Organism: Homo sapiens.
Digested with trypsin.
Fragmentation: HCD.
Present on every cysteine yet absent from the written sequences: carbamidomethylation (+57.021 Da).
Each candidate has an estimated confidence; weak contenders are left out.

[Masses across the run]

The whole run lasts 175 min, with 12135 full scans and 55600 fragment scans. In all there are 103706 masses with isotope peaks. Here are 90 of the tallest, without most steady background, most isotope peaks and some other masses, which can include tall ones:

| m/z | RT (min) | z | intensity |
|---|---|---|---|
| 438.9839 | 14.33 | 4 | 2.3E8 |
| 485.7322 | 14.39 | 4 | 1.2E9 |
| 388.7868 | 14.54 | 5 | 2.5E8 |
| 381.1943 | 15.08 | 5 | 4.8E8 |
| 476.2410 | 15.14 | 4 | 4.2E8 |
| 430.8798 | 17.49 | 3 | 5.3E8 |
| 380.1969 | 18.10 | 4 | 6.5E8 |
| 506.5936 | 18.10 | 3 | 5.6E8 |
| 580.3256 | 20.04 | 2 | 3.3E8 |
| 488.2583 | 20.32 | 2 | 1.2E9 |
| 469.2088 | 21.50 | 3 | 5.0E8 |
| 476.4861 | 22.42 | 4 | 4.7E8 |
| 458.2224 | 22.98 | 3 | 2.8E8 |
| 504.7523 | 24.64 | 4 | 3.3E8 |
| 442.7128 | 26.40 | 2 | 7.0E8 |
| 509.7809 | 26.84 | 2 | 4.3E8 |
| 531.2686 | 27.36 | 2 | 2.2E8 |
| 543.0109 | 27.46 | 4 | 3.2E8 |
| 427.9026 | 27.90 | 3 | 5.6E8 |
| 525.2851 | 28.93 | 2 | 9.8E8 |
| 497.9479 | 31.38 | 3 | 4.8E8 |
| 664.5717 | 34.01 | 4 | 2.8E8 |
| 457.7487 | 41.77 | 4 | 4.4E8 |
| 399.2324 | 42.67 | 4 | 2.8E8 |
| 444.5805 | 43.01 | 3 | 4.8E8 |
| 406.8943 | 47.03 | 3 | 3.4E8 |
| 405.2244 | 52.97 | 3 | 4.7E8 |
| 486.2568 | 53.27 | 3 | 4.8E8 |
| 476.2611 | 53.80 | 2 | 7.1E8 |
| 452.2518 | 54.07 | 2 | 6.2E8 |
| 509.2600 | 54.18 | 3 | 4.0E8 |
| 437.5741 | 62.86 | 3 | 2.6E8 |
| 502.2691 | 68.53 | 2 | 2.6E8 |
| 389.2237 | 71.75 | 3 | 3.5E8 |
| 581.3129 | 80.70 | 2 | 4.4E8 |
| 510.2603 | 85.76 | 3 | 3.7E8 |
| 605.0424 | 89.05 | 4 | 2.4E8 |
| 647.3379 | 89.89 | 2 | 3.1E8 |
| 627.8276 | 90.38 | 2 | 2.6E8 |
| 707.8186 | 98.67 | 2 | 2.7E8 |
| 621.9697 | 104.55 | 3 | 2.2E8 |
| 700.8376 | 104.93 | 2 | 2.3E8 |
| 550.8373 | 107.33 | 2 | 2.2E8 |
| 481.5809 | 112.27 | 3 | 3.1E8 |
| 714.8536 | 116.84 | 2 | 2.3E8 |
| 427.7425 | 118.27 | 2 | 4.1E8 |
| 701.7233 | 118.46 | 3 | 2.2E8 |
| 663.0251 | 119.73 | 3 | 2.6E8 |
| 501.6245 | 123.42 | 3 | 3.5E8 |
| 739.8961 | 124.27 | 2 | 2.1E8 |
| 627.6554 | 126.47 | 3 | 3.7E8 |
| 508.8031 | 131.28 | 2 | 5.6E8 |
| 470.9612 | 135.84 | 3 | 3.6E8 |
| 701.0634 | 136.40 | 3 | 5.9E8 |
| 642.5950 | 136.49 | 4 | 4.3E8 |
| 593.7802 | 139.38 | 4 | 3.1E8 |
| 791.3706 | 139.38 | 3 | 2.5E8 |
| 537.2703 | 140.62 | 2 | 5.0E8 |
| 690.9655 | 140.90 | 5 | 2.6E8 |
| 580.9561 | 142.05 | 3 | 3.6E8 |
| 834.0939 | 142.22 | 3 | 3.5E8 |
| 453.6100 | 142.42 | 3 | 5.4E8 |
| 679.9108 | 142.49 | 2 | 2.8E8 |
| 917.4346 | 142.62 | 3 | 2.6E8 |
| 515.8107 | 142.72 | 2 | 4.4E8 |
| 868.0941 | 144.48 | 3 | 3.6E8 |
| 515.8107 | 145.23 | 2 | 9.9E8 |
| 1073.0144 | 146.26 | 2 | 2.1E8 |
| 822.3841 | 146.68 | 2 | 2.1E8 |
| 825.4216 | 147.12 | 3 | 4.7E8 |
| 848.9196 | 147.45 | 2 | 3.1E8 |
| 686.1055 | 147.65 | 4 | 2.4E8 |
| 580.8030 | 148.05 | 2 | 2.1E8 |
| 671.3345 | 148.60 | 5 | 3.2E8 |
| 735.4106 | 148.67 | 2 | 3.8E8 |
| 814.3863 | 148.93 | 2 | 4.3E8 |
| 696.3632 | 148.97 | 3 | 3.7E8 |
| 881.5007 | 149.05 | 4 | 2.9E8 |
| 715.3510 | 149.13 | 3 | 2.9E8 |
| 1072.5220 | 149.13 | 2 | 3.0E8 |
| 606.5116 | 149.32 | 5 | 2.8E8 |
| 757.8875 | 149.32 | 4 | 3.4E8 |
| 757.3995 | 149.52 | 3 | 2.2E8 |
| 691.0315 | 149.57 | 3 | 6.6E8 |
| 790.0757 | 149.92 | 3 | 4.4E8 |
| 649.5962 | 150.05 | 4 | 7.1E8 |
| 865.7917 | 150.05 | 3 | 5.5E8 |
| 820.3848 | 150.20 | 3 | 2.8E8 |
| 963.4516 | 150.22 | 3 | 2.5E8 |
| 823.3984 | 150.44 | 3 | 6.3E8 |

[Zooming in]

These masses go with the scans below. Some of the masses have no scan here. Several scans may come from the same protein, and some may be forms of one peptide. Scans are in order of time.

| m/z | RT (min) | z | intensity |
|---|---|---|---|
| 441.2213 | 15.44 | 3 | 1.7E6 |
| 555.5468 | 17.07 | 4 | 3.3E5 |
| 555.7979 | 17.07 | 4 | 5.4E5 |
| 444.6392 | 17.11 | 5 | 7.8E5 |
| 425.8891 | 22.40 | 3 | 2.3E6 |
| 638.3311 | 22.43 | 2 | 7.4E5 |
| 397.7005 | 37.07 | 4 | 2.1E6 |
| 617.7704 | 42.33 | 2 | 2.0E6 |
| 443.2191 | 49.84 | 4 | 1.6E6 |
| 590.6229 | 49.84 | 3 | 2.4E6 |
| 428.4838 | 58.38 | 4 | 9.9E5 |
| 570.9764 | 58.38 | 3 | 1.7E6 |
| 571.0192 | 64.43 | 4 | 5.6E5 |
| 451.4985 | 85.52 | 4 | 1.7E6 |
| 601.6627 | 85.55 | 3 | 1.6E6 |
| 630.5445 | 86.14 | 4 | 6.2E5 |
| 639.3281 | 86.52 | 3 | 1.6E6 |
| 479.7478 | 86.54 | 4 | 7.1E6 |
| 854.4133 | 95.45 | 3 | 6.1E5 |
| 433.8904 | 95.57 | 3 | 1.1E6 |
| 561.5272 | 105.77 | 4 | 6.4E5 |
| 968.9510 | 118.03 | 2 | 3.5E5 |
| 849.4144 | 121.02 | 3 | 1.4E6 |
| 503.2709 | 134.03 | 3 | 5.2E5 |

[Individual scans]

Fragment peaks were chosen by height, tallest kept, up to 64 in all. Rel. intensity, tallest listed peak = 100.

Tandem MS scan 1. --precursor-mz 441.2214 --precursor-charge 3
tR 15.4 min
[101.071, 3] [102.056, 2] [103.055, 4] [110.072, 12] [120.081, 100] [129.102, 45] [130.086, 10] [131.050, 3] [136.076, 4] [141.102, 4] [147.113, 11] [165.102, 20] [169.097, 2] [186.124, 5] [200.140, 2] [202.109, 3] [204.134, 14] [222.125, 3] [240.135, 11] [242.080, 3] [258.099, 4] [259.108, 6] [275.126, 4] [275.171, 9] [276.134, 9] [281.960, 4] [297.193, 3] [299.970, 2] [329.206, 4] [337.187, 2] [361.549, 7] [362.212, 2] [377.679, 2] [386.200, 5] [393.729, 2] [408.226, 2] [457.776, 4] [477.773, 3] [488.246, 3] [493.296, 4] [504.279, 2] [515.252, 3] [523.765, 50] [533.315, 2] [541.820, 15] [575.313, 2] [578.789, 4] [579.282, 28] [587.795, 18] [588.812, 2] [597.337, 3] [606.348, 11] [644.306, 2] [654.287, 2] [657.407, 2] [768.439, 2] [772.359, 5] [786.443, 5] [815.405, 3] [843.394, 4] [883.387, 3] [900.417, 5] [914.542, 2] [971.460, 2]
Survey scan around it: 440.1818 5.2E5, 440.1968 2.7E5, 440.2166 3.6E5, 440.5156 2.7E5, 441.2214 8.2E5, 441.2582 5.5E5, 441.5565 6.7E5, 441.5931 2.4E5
Best match: FQAERDATQAGK
Confidence: very strong, 99%
Fragment ions:
147.113 → y1
204.134 → y2
275.171 → y3
504.279 → y5
575.313 → y6
488.246 → y9²⁺
523.765 → y10²⁺
587.795 → y11²⁺
276.134 → b2
129.102 → y1-H2O
130.086 → y1-NH3
186.124 → y2-H2O
386.200 → y4-NH3
515.252 → y10-NH3²⁺
578.789 → y11-H2O²⁺
579.282 → y11-NH3²⁺
259.108 → b2-NH3
101.071 → immonium Q
102.056 → immonium E
120.081 → immonium F

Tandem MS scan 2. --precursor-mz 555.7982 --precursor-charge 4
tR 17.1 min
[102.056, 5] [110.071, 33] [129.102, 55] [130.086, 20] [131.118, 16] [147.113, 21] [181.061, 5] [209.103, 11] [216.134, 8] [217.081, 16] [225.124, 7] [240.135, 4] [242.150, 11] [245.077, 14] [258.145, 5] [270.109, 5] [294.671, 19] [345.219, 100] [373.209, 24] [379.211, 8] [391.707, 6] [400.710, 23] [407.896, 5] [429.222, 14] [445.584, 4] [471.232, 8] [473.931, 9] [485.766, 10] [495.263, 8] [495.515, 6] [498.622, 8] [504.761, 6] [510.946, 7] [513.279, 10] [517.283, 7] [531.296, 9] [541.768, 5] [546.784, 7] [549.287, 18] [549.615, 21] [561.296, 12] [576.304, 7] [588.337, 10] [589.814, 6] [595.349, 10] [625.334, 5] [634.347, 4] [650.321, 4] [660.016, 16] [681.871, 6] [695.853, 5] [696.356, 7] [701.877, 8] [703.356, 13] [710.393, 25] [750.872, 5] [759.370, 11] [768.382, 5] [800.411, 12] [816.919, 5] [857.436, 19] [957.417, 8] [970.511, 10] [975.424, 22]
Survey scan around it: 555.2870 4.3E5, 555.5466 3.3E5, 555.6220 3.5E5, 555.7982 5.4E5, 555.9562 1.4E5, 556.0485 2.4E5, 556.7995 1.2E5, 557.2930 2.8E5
Best match: LQHAAEKDKEVLGPDSKPEK via the M+1 peak
Confidence: very strong, 99%
Fragment ions:
147.113 → y1
373.209 → y3
588.337 → y5
294.671 → y5²⁺
703.356 → y6
800.411 → y7
400.710 → y7²⁺
857.436 → y8
429.222 → y8²⁺
970.511 → y9
485.766 → y9²⁺
660.016 → y18³⁺
495.263 → y18⁴⁺
242.150 → b2
379.211 → b3
650.321 → b6
625.334 → b11²⁺
681.871 → b12²⁺
710.393 → b13²⁺
473.931 → b13³⁺
129.102 → y1-H2O
130.086 → y1-NH3
258.145 → y2-H2O
391.707 → y7-H2O²⁺
225.124 → b2-NH3
701.877 → b13-NH3²⁺
209.103 → internal-HA
216.134 → internal-SK
270.109 → internal-GPD
102.056 → immonium E
110.071 → immonium H
495.515 → y18⁴⁺ 13C

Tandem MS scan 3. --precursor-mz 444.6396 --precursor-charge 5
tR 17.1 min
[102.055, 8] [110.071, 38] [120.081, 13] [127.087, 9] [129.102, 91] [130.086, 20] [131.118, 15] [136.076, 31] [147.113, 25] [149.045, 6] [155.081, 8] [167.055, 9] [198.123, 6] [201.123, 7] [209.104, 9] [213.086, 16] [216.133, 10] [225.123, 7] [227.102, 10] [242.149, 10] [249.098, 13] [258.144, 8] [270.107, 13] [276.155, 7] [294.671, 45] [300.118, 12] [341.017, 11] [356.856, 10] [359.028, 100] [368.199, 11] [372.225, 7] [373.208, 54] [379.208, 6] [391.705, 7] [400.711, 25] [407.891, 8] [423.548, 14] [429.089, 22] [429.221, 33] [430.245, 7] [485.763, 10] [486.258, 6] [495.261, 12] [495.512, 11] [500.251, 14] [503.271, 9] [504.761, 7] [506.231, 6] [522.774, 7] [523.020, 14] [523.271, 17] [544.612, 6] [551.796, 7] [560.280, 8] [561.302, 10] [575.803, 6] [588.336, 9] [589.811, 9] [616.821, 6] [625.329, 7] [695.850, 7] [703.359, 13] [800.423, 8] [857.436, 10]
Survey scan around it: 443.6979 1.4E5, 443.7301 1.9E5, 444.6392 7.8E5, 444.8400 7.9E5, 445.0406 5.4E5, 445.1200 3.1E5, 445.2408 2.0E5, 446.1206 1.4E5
Best match: LQHAAEKDKEVLGPDSKPEK
Confidence: very strong, 99%
Fragment ions:
147.113 → y1
276.155 → y2
373.208 → y3
588.336 → y5
294.671 → y5²⁺
703.359 → y6
400.711 → y7²⁺
857.436 → y8
429.221 → y8²⁺
485.763 → y9²⁺
242.149 → b2
379.208 → b3
625.329 → b11²⁺
544.612 → b15³⁺
129.102 → y1-H2O
130.086 → y1-NH3
258.144 → y2-H2O
391.705 → y7-H2O²⁺
225.123 → b2-NH3
503.271 → b5-H2O
616.821 → b11-NH3²⁺
270.107 → internal-GPD
300.118 → internal-PDS
372.225 → internal-KDK
102.055 → immonium E
110.071 → immonium H

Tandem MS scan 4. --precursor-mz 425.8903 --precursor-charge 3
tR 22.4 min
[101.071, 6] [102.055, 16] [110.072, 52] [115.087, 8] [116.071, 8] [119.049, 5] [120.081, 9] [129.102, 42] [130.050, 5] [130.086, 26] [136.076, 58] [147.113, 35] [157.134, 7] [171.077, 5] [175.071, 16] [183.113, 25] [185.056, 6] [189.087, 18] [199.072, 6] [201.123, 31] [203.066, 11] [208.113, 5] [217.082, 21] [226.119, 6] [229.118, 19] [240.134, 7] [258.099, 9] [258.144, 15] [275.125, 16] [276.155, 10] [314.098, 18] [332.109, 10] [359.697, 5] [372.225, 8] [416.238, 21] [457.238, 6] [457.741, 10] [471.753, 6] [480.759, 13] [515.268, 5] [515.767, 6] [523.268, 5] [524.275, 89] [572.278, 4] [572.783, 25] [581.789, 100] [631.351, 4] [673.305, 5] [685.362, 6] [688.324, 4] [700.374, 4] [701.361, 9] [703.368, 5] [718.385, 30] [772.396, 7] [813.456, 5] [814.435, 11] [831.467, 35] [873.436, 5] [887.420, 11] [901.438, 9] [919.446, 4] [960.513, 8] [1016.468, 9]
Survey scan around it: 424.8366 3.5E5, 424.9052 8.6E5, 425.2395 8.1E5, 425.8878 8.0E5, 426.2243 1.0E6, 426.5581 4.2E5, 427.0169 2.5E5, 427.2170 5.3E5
Best match: LDSELSRAQEK
Confidence: very strong, 99%
Fragment ions:
147.113 → y1
276.155 → y2
631.351 → y5
718.385 → y6
359.697 → y6²⁺
831.467 → y7
416.238 → y7²⁺
960.513 → y8
480.759 → y8²⁺
524.275 → y9²⁺
581.789 → y10²⁺
229.118 → b2
129.102 → y1-H2O
130.086 → y1-NH3
258.144 → y2-H2O
457.238 → y4-H2O
700.374 → y6-H2O
701.361 → y6-NH3
813.456 → y7-H2O
814.435 → y7-NH3
471.753 → y8-H2O²⁺
515.268 → y9-H2O²⁺
515.767 → y9-NH3²⁺
572.783 → y10-H2O²⁺
201.123 → a2
175.071 → internal-DS-CO
185.056 → internal-DS-H2O
189.087 → internal-SE-CO
199.072 → internal-SE-H2O
203.066 → internal-DS
217.082 → internal-SE
314.098 → internal-DSE-H2O
332.109 → internal-DSE
101.071 → immonium Q
102.055 → immonium E

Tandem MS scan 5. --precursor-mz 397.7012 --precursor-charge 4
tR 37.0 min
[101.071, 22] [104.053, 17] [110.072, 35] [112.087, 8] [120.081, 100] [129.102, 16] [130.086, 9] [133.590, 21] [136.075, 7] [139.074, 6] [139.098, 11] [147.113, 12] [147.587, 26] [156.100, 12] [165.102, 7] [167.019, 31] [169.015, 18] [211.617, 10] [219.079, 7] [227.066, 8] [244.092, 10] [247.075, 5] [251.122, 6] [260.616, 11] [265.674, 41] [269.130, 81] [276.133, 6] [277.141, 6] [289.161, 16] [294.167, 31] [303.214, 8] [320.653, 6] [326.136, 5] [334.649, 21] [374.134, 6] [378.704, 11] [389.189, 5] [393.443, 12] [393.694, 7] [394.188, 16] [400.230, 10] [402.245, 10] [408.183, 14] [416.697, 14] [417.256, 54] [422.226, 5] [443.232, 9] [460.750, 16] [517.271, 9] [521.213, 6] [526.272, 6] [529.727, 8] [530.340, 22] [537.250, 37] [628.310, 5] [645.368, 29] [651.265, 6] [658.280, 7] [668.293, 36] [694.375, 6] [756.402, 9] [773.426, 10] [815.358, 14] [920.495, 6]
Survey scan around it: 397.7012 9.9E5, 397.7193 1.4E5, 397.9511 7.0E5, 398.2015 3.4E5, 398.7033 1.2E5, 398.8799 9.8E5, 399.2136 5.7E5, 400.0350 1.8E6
Best match: RHQDMFQDLNRK
Confidence: very strong, 99%
Fragment ions:
147.113 → y1
303.214 → y2
417.256 → y3
530.340 → y4
265.674 → y4²⁺
645.368 → y5
773.426 → y6
920.495 → y7
460.750 → y7²⁺
526.272 → y8²⁺
294.167 → b2
147.587 → b2²⁺
422.226 → b3
211.617 → b3²⁺
537.250 → b4
269.130 → b4²⁺
668.293 → b5
334.649 → b5²⁺
815.358 → b6
408.183 → b6²⁺
529.727 → b8²⁺
129.102 → y1-H2O
130.086 → y1-NH3
400.230 → y3-NH3
756.402 → y6-NH3
378.704 → y6-NH3²⁺
277.141 → b2-NH3
139.074 → b2-NH3²⁺
260.616 → b4-NH3²⁺
651.265 → b5-NH3
326.136 → b5-NH3²⁺
521.213 → b8-NH3²⁺
393.443 → prec-NH3⁴⁺
219.079 → internal-DM-CO
244.092 → internal-QD
247.075 → internal-DM
276.133 → internal-FQ
101.071 → immonium Q
104.053 → immonium M
110.072 → immonium H
112.087 → immonium R-NH3
120.081 → immonium F
393.694 → prec-NH3⁴⁺ 13C

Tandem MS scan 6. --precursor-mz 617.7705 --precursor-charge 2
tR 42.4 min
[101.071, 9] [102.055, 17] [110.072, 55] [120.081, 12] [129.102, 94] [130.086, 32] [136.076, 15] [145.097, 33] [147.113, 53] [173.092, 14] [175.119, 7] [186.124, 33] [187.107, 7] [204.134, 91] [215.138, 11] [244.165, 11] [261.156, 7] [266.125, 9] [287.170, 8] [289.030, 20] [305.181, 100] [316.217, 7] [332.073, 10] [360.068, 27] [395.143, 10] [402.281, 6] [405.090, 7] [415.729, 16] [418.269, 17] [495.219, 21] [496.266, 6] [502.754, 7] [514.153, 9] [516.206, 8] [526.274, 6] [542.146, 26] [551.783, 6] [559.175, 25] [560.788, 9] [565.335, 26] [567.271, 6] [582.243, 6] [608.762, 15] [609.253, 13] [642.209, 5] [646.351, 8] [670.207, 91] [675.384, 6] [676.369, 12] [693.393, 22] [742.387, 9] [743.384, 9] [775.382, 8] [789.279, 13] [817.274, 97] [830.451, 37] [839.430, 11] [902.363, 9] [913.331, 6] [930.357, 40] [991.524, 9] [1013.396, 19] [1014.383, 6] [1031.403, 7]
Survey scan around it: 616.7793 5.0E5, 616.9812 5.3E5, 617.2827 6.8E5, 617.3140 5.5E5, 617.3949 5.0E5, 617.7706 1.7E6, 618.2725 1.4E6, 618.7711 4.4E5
Best match: ASGGT[+79.9663]SEFITGK
Confidence: weak, 45%
Lower-ranked matches: AS[+79.9663]GGTSEFITGK - very weak, 35%; ASGGTS[+79.9663]EFITGK - very weak, 15%
The site of the modification is ambiguous.
Fragment ions for the first candidate:
147.113 → y1
204.134 → y2
305.181 → y3
418.269 → y4
565.335 → y5
670.207 → b7
817.274 → b8
930.357 → b9
1031.403 → b10
129.102 → y1-H2O
130.086 → y1-NH3
186.124 → y2-H2O
187.107 → y2-NH3
287.170 → y3-H2O
676.369 → y6-H2O
1013.396 → b10-H2O
642.209 → a7
789.279 → a8
902.363 → a9
608.762 → prec-H2O²⁺
609.253 → prec-NH3²⁺
215.138 → internal-IT
102.055 → immonium E
120.081 → immonium F

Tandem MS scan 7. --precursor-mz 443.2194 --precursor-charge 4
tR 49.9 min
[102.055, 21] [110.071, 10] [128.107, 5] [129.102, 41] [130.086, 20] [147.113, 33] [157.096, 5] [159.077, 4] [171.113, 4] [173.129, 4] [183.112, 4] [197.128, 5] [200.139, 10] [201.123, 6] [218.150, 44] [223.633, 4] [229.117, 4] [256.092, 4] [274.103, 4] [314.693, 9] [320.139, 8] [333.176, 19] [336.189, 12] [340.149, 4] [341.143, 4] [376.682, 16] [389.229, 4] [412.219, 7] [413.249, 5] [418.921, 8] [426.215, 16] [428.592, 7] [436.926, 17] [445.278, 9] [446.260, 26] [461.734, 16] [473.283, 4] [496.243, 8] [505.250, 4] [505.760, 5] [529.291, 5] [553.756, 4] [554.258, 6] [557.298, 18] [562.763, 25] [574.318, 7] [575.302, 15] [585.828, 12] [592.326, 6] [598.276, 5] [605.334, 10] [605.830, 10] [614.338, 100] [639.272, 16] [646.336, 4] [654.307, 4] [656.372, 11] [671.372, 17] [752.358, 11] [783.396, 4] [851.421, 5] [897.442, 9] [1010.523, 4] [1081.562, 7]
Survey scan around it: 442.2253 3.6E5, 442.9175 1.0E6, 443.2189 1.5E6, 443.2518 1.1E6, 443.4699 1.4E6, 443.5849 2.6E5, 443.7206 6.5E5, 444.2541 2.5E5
Best match: KEDEHLVASDAELDAK
Confidence: very strong, 99%
Fragment ions:
147.113 → y1
218.150 → y2
333.176 → y3
446.260 → y4
223.633 → y4²⁺
575.302 → y5
646.336 → y6
639.272 → b5
320.139 → b5²⁺
752.358 → b6
376.682 → b6²⁺
851.421 → b7
426.215 → b7²⁺
461.734 → b8²⁺
505.250 → b9²⁺
562.763 → b10²⁺
598.276 → b11²⁺
129.102 → y1-H2O
130.086 → y1-NH3
200.139 → y2-H2O
201.123 → y2-NH3
496.243 → b9-H2O²⁺
553.756 → b10-H2O²⁺
159.077 → internal-AS
171.113 → internal-VA
229.117 → internal-LD
256.092 → internal-ASD-H2O
274.103 → internal-ASD
102.055 → immonium E
110.071 → immonium H
Likely also present: VGIRETPENLAK/3 at m/z 442.92, with b2 157.096, y4 445.278, y5 574.318, b6 656.372, y6 671.372

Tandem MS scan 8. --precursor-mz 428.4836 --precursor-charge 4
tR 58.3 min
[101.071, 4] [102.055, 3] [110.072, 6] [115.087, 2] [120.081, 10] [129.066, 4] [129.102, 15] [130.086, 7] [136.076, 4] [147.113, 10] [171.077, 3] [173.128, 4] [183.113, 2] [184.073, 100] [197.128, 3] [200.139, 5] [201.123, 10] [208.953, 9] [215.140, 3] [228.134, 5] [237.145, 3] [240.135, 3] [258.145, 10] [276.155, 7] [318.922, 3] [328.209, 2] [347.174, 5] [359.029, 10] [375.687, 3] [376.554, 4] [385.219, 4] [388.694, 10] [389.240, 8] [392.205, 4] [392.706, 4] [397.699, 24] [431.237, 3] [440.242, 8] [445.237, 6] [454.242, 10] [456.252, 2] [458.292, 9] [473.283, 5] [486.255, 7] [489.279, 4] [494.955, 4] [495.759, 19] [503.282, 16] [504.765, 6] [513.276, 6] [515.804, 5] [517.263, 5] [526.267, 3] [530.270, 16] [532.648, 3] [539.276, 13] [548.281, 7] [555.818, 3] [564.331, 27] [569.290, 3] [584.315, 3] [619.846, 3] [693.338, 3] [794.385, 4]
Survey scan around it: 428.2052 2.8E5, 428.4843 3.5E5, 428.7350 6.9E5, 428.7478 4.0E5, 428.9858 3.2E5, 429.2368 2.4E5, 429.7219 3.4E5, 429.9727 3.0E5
Best match: AAQRHETLTSLNLEK
Confidence: very strong, 99%
Fragment ions:
147.113 → y1
276.155 → y2
389.240 → y3
503.282 → y4
693.338 → b6
347.174 → b6²⁺
794.385 → b7
397.699 → b7²⁺
454.242 → b8²⁺
504.765 → b9²⁺
548.281 → b10²⁺
129.102 → y1-H2O
130.086 → y1-NH3
258.145 → y2-H2O
486.255 → y4-NH3
388.694 → b7-H2O²⁺
445.237 → b8-H2O²⁺
495.759 → b9-H2O²⁺
539.276 → b10-H2O²⁺
115.087 → a2
101.071 → immonium Q
102.055 → immonium E
110.072 → immonium H

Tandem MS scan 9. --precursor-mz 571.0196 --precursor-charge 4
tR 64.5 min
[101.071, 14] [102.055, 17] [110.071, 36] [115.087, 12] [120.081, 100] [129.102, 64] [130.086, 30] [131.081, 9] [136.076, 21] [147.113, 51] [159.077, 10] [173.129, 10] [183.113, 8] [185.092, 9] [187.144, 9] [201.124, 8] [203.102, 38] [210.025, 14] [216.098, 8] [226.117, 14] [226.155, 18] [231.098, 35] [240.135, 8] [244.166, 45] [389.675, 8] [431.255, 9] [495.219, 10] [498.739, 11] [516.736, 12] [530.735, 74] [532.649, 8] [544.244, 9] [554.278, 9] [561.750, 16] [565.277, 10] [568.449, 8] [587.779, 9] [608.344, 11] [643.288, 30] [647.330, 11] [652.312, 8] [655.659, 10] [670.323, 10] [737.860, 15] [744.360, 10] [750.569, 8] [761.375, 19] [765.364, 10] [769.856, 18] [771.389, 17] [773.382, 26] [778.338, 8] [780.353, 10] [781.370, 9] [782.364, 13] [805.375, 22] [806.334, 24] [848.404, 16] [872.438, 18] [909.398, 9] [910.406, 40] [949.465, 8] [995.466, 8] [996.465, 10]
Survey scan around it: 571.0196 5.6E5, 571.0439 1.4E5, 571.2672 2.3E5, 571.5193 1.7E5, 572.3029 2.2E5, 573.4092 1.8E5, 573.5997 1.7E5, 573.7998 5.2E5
Best match: HSQM[+15.9949]REFGAPQFSNSENVAK via the M+1 peak
Confidence: strong, 85%
Fragment ions:
147.113 → y1
431.255 → y4
647.330 → y6
761.375 → y7
848.404 → y8
995.466 → y9
495.219 → b8²⁺
530.735 → b9²⁺
643.288 → b11²⁺
129.102 → y1-H2O
130.086 → y1-NH3
201.124 → y2-NH3
744.360 → y7-NH3
996.465 → b9-CH4SO
226.117 → internal-GAP
101.071 → immonium Q
102.055 → immonium E
110.071 → immonium H
120.081 → immonium F

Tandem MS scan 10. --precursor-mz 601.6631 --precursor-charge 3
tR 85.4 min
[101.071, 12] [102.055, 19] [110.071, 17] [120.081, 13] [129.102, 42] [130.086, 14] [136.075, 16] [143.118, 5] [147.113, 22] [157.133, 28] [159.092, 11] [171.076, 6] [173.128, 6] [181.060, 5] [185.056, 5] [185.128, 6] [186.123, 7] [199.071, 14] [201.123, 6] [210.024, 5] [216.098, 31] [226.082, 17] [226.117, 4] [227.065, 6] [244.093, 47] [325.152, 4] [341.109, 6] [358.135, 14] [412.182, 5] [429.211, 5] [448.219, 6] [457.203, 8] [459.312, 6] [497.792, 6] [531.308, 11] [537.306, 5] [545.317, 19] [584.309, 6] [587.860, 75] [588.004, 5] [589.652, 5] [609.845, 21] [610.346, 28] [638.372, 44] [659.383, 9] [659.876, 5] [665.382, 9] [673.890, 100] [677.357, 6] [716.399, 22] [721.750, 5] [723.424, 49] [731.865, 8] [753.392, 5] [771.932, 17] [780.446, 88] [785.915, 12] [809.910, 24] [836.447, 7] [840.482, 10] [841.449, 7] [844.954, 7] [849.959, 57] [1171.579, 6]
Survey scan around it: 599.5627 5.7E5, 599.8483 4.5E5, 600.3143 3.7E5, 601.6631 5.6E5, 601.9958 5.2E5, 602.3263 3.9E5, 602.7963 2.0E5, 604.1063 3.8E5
Best match: NENVATLSVSSLERRK
Confidence: very strong, 99%
Fragment ions:
147.113 → y1
459.312 → y3
531.308 → y9²⁺
638.372 → y11²⁺
673.890 → y12²⁺
723.424 → y13²⁺
780.446 → y14²⁺
244.093 → b2
358.135 → b3
457.203 → b4
129.102 → y1-H2O
130.086 → y1-NH3
665.382 → y12-NH3²⁺
771.932 → y14-NH3²⁺
836.447 → y15-NH3²⁺
226.082 → b2-H2O
227.065 → b2-NH3
341.109 → b3-NH3
216.098 → a2
429.211 → a4
173.128 → internal-LS-CO
201.123 → internal-LS
102.055 → immonium E

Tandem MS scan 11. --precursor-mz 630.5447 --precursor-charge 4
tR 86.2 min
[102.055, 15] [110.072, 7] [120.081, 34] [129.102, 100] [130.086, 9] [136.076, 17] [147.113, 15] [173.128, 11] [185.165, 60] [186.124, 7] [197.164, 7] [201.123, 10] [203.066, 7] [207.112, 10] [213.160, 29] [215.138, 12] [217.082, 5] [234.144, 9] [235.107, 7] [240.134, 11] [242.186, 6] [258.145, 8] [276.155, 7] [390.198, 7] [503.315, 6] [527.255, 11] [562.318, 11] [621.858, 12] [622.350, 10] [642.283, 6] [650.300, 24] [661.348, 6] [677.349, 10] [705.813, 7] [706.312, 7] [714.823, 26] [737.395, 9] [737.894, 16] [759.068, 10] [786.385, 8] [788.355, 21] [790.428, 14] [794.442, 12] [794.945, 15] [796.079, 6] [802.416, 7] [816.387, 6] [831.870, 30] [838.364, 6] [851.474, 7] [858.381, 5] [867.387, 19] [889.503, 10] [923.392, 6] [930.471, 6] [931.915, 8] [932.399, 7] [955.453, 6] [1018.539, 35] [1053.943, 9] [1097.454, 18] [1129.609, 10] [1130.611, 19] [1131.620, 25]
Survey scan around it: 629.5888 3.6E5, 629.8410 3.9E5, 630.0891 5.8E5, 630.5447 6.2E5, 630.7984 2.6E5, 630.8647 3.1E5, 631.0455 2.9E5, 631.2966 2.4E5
Best match: LVLSDEEASFESEQANKDHNEK
Confidence: very strong, 99%
Fragment ions:
147.113 → y1
276.155 → y2
390.198 → y3
527.255 → y4
642.283 → y5
955.453 → y8
650.300 → y11²⁺
714.823 → y12²⁺
788.355 → y13²⁺
831.870 → y14²⁺
867.387 → y15²⁺
931.915 → y16²⁺
1053.943 → y18²⁺
1097.454 → y19²⁺
213.160 → b2
786.385 → b7
129.102 → y1-H2O
130.086 → y1-NH3
258.145 → y2-H2O
705.813 → y12-H2O²⁺
706.312 → y12-NH3²⁺
858.381 → y15-H2O²⁺
923.392 → y16-NH3²⁺
185.165 → a2
173.128 → internal-LS-CO
201.123 → internal-LS
203.066 → internal-SD
207.112 → internal-SF-CO
217.082 → internal-ES
235.107 → internal-SF
102.055 → immonium E
110.072 → immonium H
120.081 → immonium F

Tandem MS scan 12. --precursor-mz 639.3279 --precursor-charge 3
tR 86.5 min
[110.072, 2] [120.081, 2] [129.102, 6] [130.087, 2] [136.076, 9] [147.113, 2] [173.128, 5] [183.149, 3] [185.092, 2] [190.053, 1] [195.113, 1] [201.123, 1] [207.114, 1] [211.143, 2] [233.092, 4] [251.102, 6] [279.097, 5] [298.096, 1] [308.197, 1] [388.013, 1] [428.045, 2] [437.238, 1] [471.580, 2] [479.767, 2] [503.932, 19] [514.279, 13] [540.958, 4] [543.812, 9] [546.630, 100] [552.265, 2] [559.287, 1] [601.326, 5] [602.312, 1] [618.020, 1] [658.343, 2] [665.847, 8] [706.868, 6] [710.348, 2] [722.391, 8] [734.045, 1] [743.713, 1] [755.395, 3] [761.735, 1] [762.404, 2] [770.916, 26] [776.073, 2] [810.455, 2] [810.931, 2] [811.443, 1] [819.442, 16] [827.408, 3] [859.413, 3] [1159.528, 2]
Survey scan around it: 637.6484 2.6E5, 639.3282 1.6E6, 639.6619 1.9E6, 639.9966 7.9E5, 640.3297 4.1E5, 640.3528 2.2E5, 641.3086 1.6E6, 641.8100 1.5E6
Best match: YDPPLEDGAMPSARLRK
Confidence: strong, 90%
Fragment ions:
147.113 → y1
543.812 → y10²⁺
601.326 → y11²⁺
665.847 → y12²⁺
722.391 → y13²⁺
770.916 → y14²⁺
514.279 → y14³⁺
819.442 → y15²⁺
546.630 → y15³⁺
279.097 → b2
129.102 → y1-H2O
130.087 → y1-NH3
762.404 → y14-NH3²⁺
810.931 → y15-NH3²⁺
251.102 → a2
308.197 → internal-PPL
437.238 → internal-PPLE
552.265 → internal-PPLED
136.076 → immonium Y

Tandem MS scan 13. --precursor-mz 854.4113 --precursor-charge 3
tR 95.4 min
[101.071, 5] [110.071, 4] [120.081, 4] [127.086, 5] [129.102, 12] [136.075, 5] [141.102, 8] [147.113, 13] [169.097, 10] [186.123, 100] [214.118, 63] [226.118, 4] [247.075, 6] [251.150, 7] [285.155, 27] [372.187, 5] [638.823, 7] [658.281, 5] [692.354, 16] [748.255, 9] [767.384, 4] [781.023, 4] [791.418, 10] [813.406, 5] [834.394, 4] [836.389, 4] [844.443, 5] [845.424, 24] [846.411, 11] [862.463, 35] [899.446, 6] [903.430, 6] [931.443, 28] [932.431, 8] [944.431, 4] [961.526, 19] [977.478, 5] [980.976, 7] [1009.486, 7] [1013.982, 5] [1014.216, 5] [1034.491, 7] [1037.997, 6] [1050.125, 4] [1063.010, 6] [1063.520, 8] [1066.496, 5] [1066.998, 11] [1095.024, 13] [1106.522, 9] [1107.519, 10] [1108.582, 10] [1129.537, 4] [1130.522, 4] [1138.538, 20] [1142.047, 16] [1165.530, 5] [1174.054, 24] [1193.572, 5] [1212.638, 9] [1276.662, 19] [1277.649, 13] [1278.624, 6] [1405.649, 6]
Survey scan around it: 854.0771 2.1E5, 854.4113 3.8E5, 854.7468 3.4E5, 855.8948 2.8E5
Best match: NVASGGGGVGDGVQEPTTGNWRGM[+15.9949]LK via the M+1 peak
Confidence: weak, 60%
Lower-ranked matches: NVASGGGGVGDGVQEP[+15.9949]TTGNWRGMLK via the M+1 peak - very weak, 20%; NVASGGGGVGDGVQEPTTGNW[+15.9949]RGMLK via the M+1 peak - very weak, 10%
The site of the modification is ambiguous.
Fragment ions for the first candidate:
147.113 → y1
1276.662 → y11
638.823 → y11²⁺
767.384 → y13²⁺
845.424 → y15²⁺
931.443 → y17²⁺
980.976 → y18²⁺
1009.486 → y19²⁺
1037.997 → y20²⁺
1066.496 → y21²⁺
1095.024 → y22²⁺
1138.538 → y23²⁺
1174.054 → y24²⁺
214.118 → b2
285.155 → b3
372.187 → b4
129.102 → y1-H2O
1212.638 → y11-CH4SO
899.446 → y17-CH4SO²⁺
1129.537 → y23-H2O²⁺
1165.530 → y24-NH3²⁺
186.123 → a2
101.071 → immonium Q
1066.998 → y21²⁺ 13C

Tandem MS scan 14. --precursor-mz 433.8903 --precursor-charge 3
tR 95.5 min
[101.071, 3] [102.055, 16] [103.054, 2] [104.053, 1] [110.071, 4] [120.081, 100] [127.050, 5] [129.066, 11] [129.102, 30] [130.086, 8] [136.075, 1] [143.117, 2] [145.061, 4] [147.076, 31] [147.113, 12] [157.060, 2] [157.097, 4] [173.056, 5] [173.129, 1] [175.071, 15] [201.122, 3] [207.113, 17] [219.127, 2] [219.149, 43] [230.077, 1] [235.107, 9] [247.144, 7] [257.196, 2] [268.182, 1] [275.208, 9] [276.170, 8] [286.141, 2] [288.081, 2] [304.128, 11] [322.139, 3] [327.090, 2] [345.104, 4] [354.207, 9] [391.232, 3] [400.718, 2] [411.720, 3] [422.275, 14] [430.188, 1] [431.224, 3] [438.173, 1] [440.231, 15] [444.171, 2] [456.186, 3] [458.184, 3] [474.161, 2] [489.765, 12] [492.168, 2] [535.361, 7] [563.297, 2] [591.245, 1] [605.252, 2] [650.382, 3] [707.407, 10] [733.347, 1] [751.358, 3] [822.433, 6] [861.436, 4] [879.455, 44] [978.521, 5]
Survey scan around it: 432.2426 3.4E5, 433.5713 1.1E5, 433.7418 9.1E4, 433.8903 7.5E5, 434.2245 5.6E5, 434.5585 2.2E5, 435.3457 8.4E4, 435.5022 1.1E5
Best match: SSFVGDGDIFKK
Confidence: very strong, 99%
Fragment ions:
147.113 → y1
275.208 → y2
422.275 → y3
535.361 → y4
268.182 → y4²⁺
650.382 → y5
707.407 → y6
354.207 → y6²⁺
822.433 → y7
411.720 → y7²⁺
879.455 → y8
440.231 → y8²⁺
978.521 → y9
489.765 → y9²⁺
563.297 → y10²⁺
175.071 → b2
322.139 → b3
129.102 → y1-H2O
130.086 → y1-NH3
257.196 → y2-H2O
861.436 → y8-H2O
431.224 → y8-H2O²⁺
157.060 → b2-H2O
304.128 → b3-H2O
147.076 → a2
145.061 → internal-GD-CO
157.097 → internal-VG
173.056 → internal-GD
207.113 → internal-SF-CO
219.149 → internal-FV-CO
230.077 → internal-GDG
235.107 → internal-SF
247.144 → internal-FV
276.170 → internal-FK
286.141 → internal-GDI
288.081 → internal-DGD
345.104 → internal-GDGD
120.081 → immonium F

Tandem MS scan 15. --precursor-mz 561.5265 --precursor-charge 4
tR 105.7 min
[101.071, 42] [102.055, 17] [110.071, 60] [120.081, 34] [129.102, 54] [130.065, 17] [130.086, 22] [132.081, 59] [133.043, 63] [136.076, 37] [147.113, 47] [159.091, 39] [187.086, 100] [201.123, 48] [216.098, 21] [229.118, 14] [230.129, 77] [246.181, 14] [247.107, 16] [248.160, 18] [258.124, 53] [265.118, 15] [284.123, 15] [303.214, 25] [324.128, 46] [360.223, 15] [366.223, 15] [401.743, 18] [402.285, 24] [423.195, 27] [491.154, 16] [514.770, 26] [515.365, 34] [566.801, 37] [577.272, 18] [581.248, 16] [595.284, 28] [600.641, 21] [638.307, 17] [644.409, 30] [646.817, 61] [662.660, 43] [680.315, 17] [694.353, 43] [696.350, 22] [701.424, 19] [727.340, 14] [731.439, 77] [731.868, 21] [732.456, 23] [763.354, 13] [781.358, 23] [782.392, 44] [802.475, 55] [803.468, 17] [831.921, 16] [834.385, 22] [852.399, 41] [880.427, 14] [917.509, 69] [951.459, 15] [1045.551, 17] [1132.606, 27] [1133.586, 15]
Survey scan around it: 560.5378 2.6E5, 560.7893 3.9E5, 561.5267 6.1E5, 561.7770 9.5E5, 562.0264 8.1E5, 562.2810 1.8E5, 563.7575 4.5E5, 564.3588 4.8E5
Best match: AWDAHVTAVCSQDASELVRK
Confidence: very strong, 99%
Fragment ions:
147.113 → y1
303.214 → y2
402.285 → y3
515.365 → y4
644.409 → y5
731.439 → y6
366.223 → y6²⁺
802.475 → y7
401.743 → y7²⁺
917.509 → y8
1045.551 → y9
1132.606 → y10
566.801 → y10²⁺
646.817 → y11²⁺
696.350 → y12²⁺
731.868 → y13²⁺
782.392 → y14²⁺
831.921 → y15²⁺
600.641 → y16³⁺
662.660 → y18³⁺
258.124 → b2
581.248 → b5
680.315 → b6
781.358 → b7
852.399 → b8
951.459 → b9
129.102 → y1-H2O
130.086 → y1-NH3
514.770 → y9-NH3²⁺
638.307 → y11-NH3²⁺
763.354 → b7-H2O
834.385 → b8-H2O
230.129 → a2
201.123 → internal-VT
216.098 → internal-SQ
324.128 → internal-DAH
423.195 → internal-DAHV
491.154 → internal-CSQD
101.071 → immonium Q
102.055 → immonium E
110.071 → immonium H
133.043 → immonium C(cam)
159.091 → immonium W

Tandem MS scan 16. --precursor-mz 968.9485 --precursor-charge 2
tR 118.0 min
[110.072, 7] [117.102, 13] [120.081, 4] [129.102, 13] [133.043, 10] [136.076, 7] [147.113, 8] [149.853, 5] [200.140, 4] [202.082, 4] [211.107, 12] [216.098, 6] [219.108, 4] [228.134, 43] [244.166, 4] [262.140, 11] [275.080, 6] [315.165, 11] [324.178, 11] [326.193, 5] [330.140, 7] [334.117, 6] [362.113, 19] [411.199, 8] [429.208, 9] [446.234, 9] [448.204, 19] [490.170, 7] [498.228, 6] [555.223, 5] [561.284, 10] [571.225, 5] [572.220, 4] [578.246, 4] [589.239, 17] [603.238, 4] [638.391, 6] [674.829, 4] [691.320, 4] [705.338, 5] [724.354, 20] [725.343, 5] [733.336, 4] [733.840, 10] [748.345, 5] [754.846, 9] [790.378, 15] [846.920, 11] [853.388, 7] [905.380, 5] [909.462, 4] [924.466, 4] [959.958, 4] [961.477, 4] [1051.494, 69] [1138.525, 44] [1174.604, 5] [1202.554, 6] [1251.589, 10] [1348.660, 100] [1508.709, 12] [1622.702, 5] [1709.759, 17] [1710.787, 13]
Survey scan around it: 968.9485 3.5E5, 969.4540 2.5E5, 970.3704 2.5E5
Best match: VQSNCPLSPTEYLGEDK
Confidence: very strong, 99%
Fragment ions:
147.113 → y1
262.140 → y2
448.204 → y4
561.284 → y5
724.354 → y6
853.388 → y7
1051.494 → y9
1138.525 → y10
1251.589 → y11
1348.660 → y12
674.829 → y12²⁺
1508.709 → y13
754.846 → y13²⁺
1709.759 → y15
228.134 → b2
315.165 → b3
429.208 → b4
589.239 → b5
129.102 → y1-H2O
211.107 → b2-NH3
411.199 → b4-H2O
571.225 → b5-H2O
572.220 → b5-NH3
200.140 → a2
959.958 → prec-H2O²⁺
202.082 → internal-SN
216.098 → internal-QS
275.080 → internal-NC
330.140 → internal-QSN
362.113 → internal-SNC
490.170 → internal-QSNC
133.043 → immonium C(cam)
136.076 → immonium Y

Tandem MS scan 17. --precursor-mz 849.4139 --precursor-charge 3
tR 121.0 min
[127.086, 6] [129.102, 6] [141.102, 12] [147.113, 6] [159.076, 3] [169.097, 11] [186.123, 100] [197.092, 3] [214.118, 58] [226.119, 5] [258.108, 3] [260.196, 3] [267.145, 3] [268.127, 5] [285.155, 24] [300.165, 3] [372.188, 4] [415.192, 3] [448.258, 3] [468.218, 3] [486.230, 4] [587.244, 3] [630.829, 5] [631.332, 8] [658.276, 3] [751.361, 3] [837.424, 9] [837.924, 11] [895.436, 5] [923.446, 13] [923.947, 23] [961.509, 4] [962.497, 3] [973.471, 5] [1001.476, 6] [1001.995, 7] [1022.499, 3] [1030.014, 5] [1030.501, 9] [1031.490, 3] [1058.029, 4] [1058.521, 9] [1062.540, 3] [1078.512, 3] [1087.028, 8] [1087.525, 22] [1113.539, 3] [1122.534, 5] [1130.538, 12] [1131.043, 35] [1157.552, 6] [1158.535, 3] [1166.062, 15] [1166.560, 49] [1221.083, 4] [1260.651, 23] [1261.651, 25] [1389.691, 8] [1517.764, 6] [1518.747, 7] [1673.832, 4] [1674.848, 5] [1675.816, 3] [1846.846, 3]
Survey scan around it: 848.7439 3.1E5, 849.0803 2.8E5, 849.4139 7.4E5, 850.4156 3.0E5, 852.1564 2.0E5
Best match: NVASGGGGVGDGVQEPTTGNWRGMLK via the M+2 peak
Confidence: very strong, 99%
Fragment ions:
147.113 → y1
260.196 → y2
448.258 → y4
961.509 → y8
1062.540 → y9
1260.651 → y11
630.829 → y11²⁺
1389.691 → y12
1517.764 → y13
1673.832 → y15
837.424 → y15²⁺
923.446 → y17²⁺
1030.014 → y20²⁺
1058.521 → y21²⁺
1087.028 → y22²⁺
1130.538 → y23²⁺
1166.062 → y24²⁺
214.118 → b2
285.155 → b3
372.188 → b4
486.230 → b6
129.102 → y1-H2O
1078.512 → y22-NH3²⁺
1157.552 → y24-NH3²⁺
197.092 → b2-NH3
267.145 → b3-H2O
268.127 → b3-NH3
468.218 → b6-H2O
186.123 → a2
159.076 → internal-AS
258.108 → internal-QE
631.332 → y11²⁺ 13C
837.924 → y15²⁺ 13C
923.947 → y17²⁺ 13C
1087.525 → y22²⁺ 13C
1131.043 → y23²⁺ 13C
1166.560 → y24²⁺ 13C
1261.651 → y11 13C
1674.848 → y15 13C

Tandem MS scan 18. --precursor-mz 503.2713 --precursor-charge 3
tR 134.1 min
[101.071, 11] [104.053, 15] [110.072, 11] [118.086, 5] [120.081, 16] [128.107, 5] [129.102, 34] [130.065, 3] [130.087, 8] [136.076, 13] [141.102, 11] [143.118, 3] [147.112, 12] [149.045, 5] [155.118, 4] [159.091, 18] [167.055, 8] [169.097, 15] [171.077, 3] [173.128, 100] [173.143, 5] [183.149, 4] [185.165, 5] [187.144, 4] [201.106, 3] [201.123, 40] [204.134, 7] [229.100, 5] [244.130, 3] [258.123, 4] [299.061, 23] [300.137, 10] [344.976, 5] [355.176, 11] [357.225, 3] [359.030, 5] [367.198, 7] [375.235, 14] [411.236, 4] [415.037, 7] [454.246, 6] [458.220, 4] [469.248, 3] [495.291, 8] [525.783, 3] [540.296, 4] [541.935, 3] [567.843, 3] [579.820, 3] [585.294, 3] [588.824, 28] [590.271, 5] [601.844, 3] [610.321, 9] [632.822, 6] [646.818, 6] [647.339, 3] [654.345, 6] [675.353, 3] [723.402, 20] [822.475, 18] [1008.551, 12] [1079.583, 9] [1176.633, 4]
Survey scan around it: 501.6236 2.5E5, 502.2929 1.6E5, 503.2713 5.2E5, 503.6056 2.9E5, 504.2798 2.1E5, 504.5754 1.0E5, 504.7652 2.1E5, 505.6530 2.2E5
Best match: TVMPAWVIDKYGK
Confidence: very strong, 99%
Fragment ions:
147.112 → y1
204.134 → y2
367.198 → y3
495.291 → y4
610.321 → y5
723.402 → y6
822.475 → y7
1008.551 → y8
1079.583 → y9
540.296 → y9²⁺
1176.633 → y10
588.824 → y10²⁺
654.345 → y11²⁺
201.123 → b2
129.102 → y1-H2O
130.087 → y1-NH3
579.820 → y10-H2O²⁺
173.128 → a2
141.102 → internal-PA-CO
169.097 → internal-PA
201.106 → internal-MP-CO
229.100 → internal-MP
244.130 → internal-DK
258.123 → internal-AW
300.137 → internal-MPA
355.176 → internal-PAW
454.246 → internal-PAWV
104.053 → immonium M
136.076 → immonium Y
159.091 → immonium W

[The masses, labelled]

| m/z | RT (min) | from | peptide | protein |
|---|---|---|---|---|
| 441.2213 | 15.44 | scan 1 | FQAERDATQAGK | ICA1L |
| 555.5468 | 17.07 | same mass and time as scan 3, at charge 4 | LQHAAEKDKEVLGPDSKPEK | ADGRB1 |
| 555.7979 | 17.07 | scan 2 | LQHAAEKDKEVLGPDSKPEK via the M+1 peak | ADGRB1 |
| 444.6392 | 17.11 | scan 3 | LQHAAEKDKEVLGPDSKPEK | ADGRB1 |
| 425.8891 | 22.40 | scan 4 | LDSELSRAQEK | ADGRB1 |
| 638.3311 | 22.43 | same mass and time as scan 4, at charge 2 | LDSELSRAQEK | ADGRB1 |
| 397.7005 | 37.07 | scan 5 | RHQDMFQDLNRK | ADGRB1 |
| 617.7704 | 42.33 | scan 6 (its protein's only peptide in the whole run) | ASGGT[+79.9663]SEFITGK (site uncertain) | VWA5A (rests on one peptide) |
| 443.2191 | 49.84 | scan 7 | KEDEHLVASDAELDAK | ICA1L |
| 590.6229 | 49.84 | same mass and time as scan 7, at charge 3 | KEDEHLVASDAELDAK | ICA1L |
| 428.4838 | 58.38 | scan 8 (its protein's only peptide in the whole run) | AAQRHETLTSLNLEK | FAM162A (rests on one peptide) |
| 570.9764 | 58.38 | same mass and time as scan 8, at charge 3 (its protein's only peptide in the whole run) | AAQRHETLTSLNLEK | FAM162A (rests on one peptide) |
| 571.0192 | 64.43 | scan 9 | HSQM[+15.9949]REFGAPQFSNSENVAK via the M+1 peak | ICA1L |
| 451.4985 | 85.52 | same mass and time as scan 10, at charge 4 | NENVATLSVSSLERRK | ADGRB1 |
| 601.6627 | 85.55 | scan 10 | NENVATLSVSSLERRK | ADGRB1 |
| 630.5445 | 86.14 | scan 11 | LVLSDEEASFESEQANKDHNEK | ICA1L |
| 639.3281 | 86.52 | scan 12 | YDPPLEDGAMPSARLRK | CAPZB |
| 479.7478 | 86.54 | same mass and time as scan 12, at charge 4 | YDPPLEDGAMPSARLRK | CAPZB |
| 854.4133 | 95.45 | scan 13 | NVASGGGGVGDGVQEPTTGNWRGM[+15.9949]LK via the M+1 peak (site uncertain) | DNM1L |
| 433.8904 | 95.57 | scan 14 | SSFVGDGDIFKK | ADGRB1 |
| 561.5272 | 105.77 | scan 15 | AWDAHVTAVCSQDASELVRK | RTN4IP1 |
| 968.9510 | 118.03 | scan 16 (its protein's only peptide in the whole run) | VQSNCPLSPTEYLGEDK | VWA5A (rests on one peptide) |
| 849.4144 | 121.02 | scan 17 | NVASGGGGVGDGVQEPTTGNWRGMLK via the M+2 peak | DNM1L |
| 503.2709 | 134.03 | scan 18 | TVMPAWVIDKYGK | RTN4IP1 |

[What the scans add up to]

- Scans 1, 7, 9 and 11: 4 peptides of Islet cell autoantigen 1-like protein (ICA1L, Q8NDH6). These scans cover residues 37-52, 93-104 and 290-331 of its 482 residues.
- Scans 2, 3, 4, 5, 10 and 14: 5 peptides of Adhesion G protein-coupled receptor B1 (ADGRB1, O14514). These scans cover residues 1317-1339, 1459-1474 and 1491-1522 of its 1584 residues.
- Scans 6 and 16: 2 peptides of von Willebrand factor A domain-containing protein 5A (VWA5A, O00534). These scans cover residues 195-211 and 436-447 of its 786 residues.
- Scans 15 and 18: 2 peptides of NAD(P)H oxidoreductase RTN4IP1, mitochondrial (RTN4IP1, Q8WWV3). These scans cover residues 41-53 and 227-246 of its 396 residues.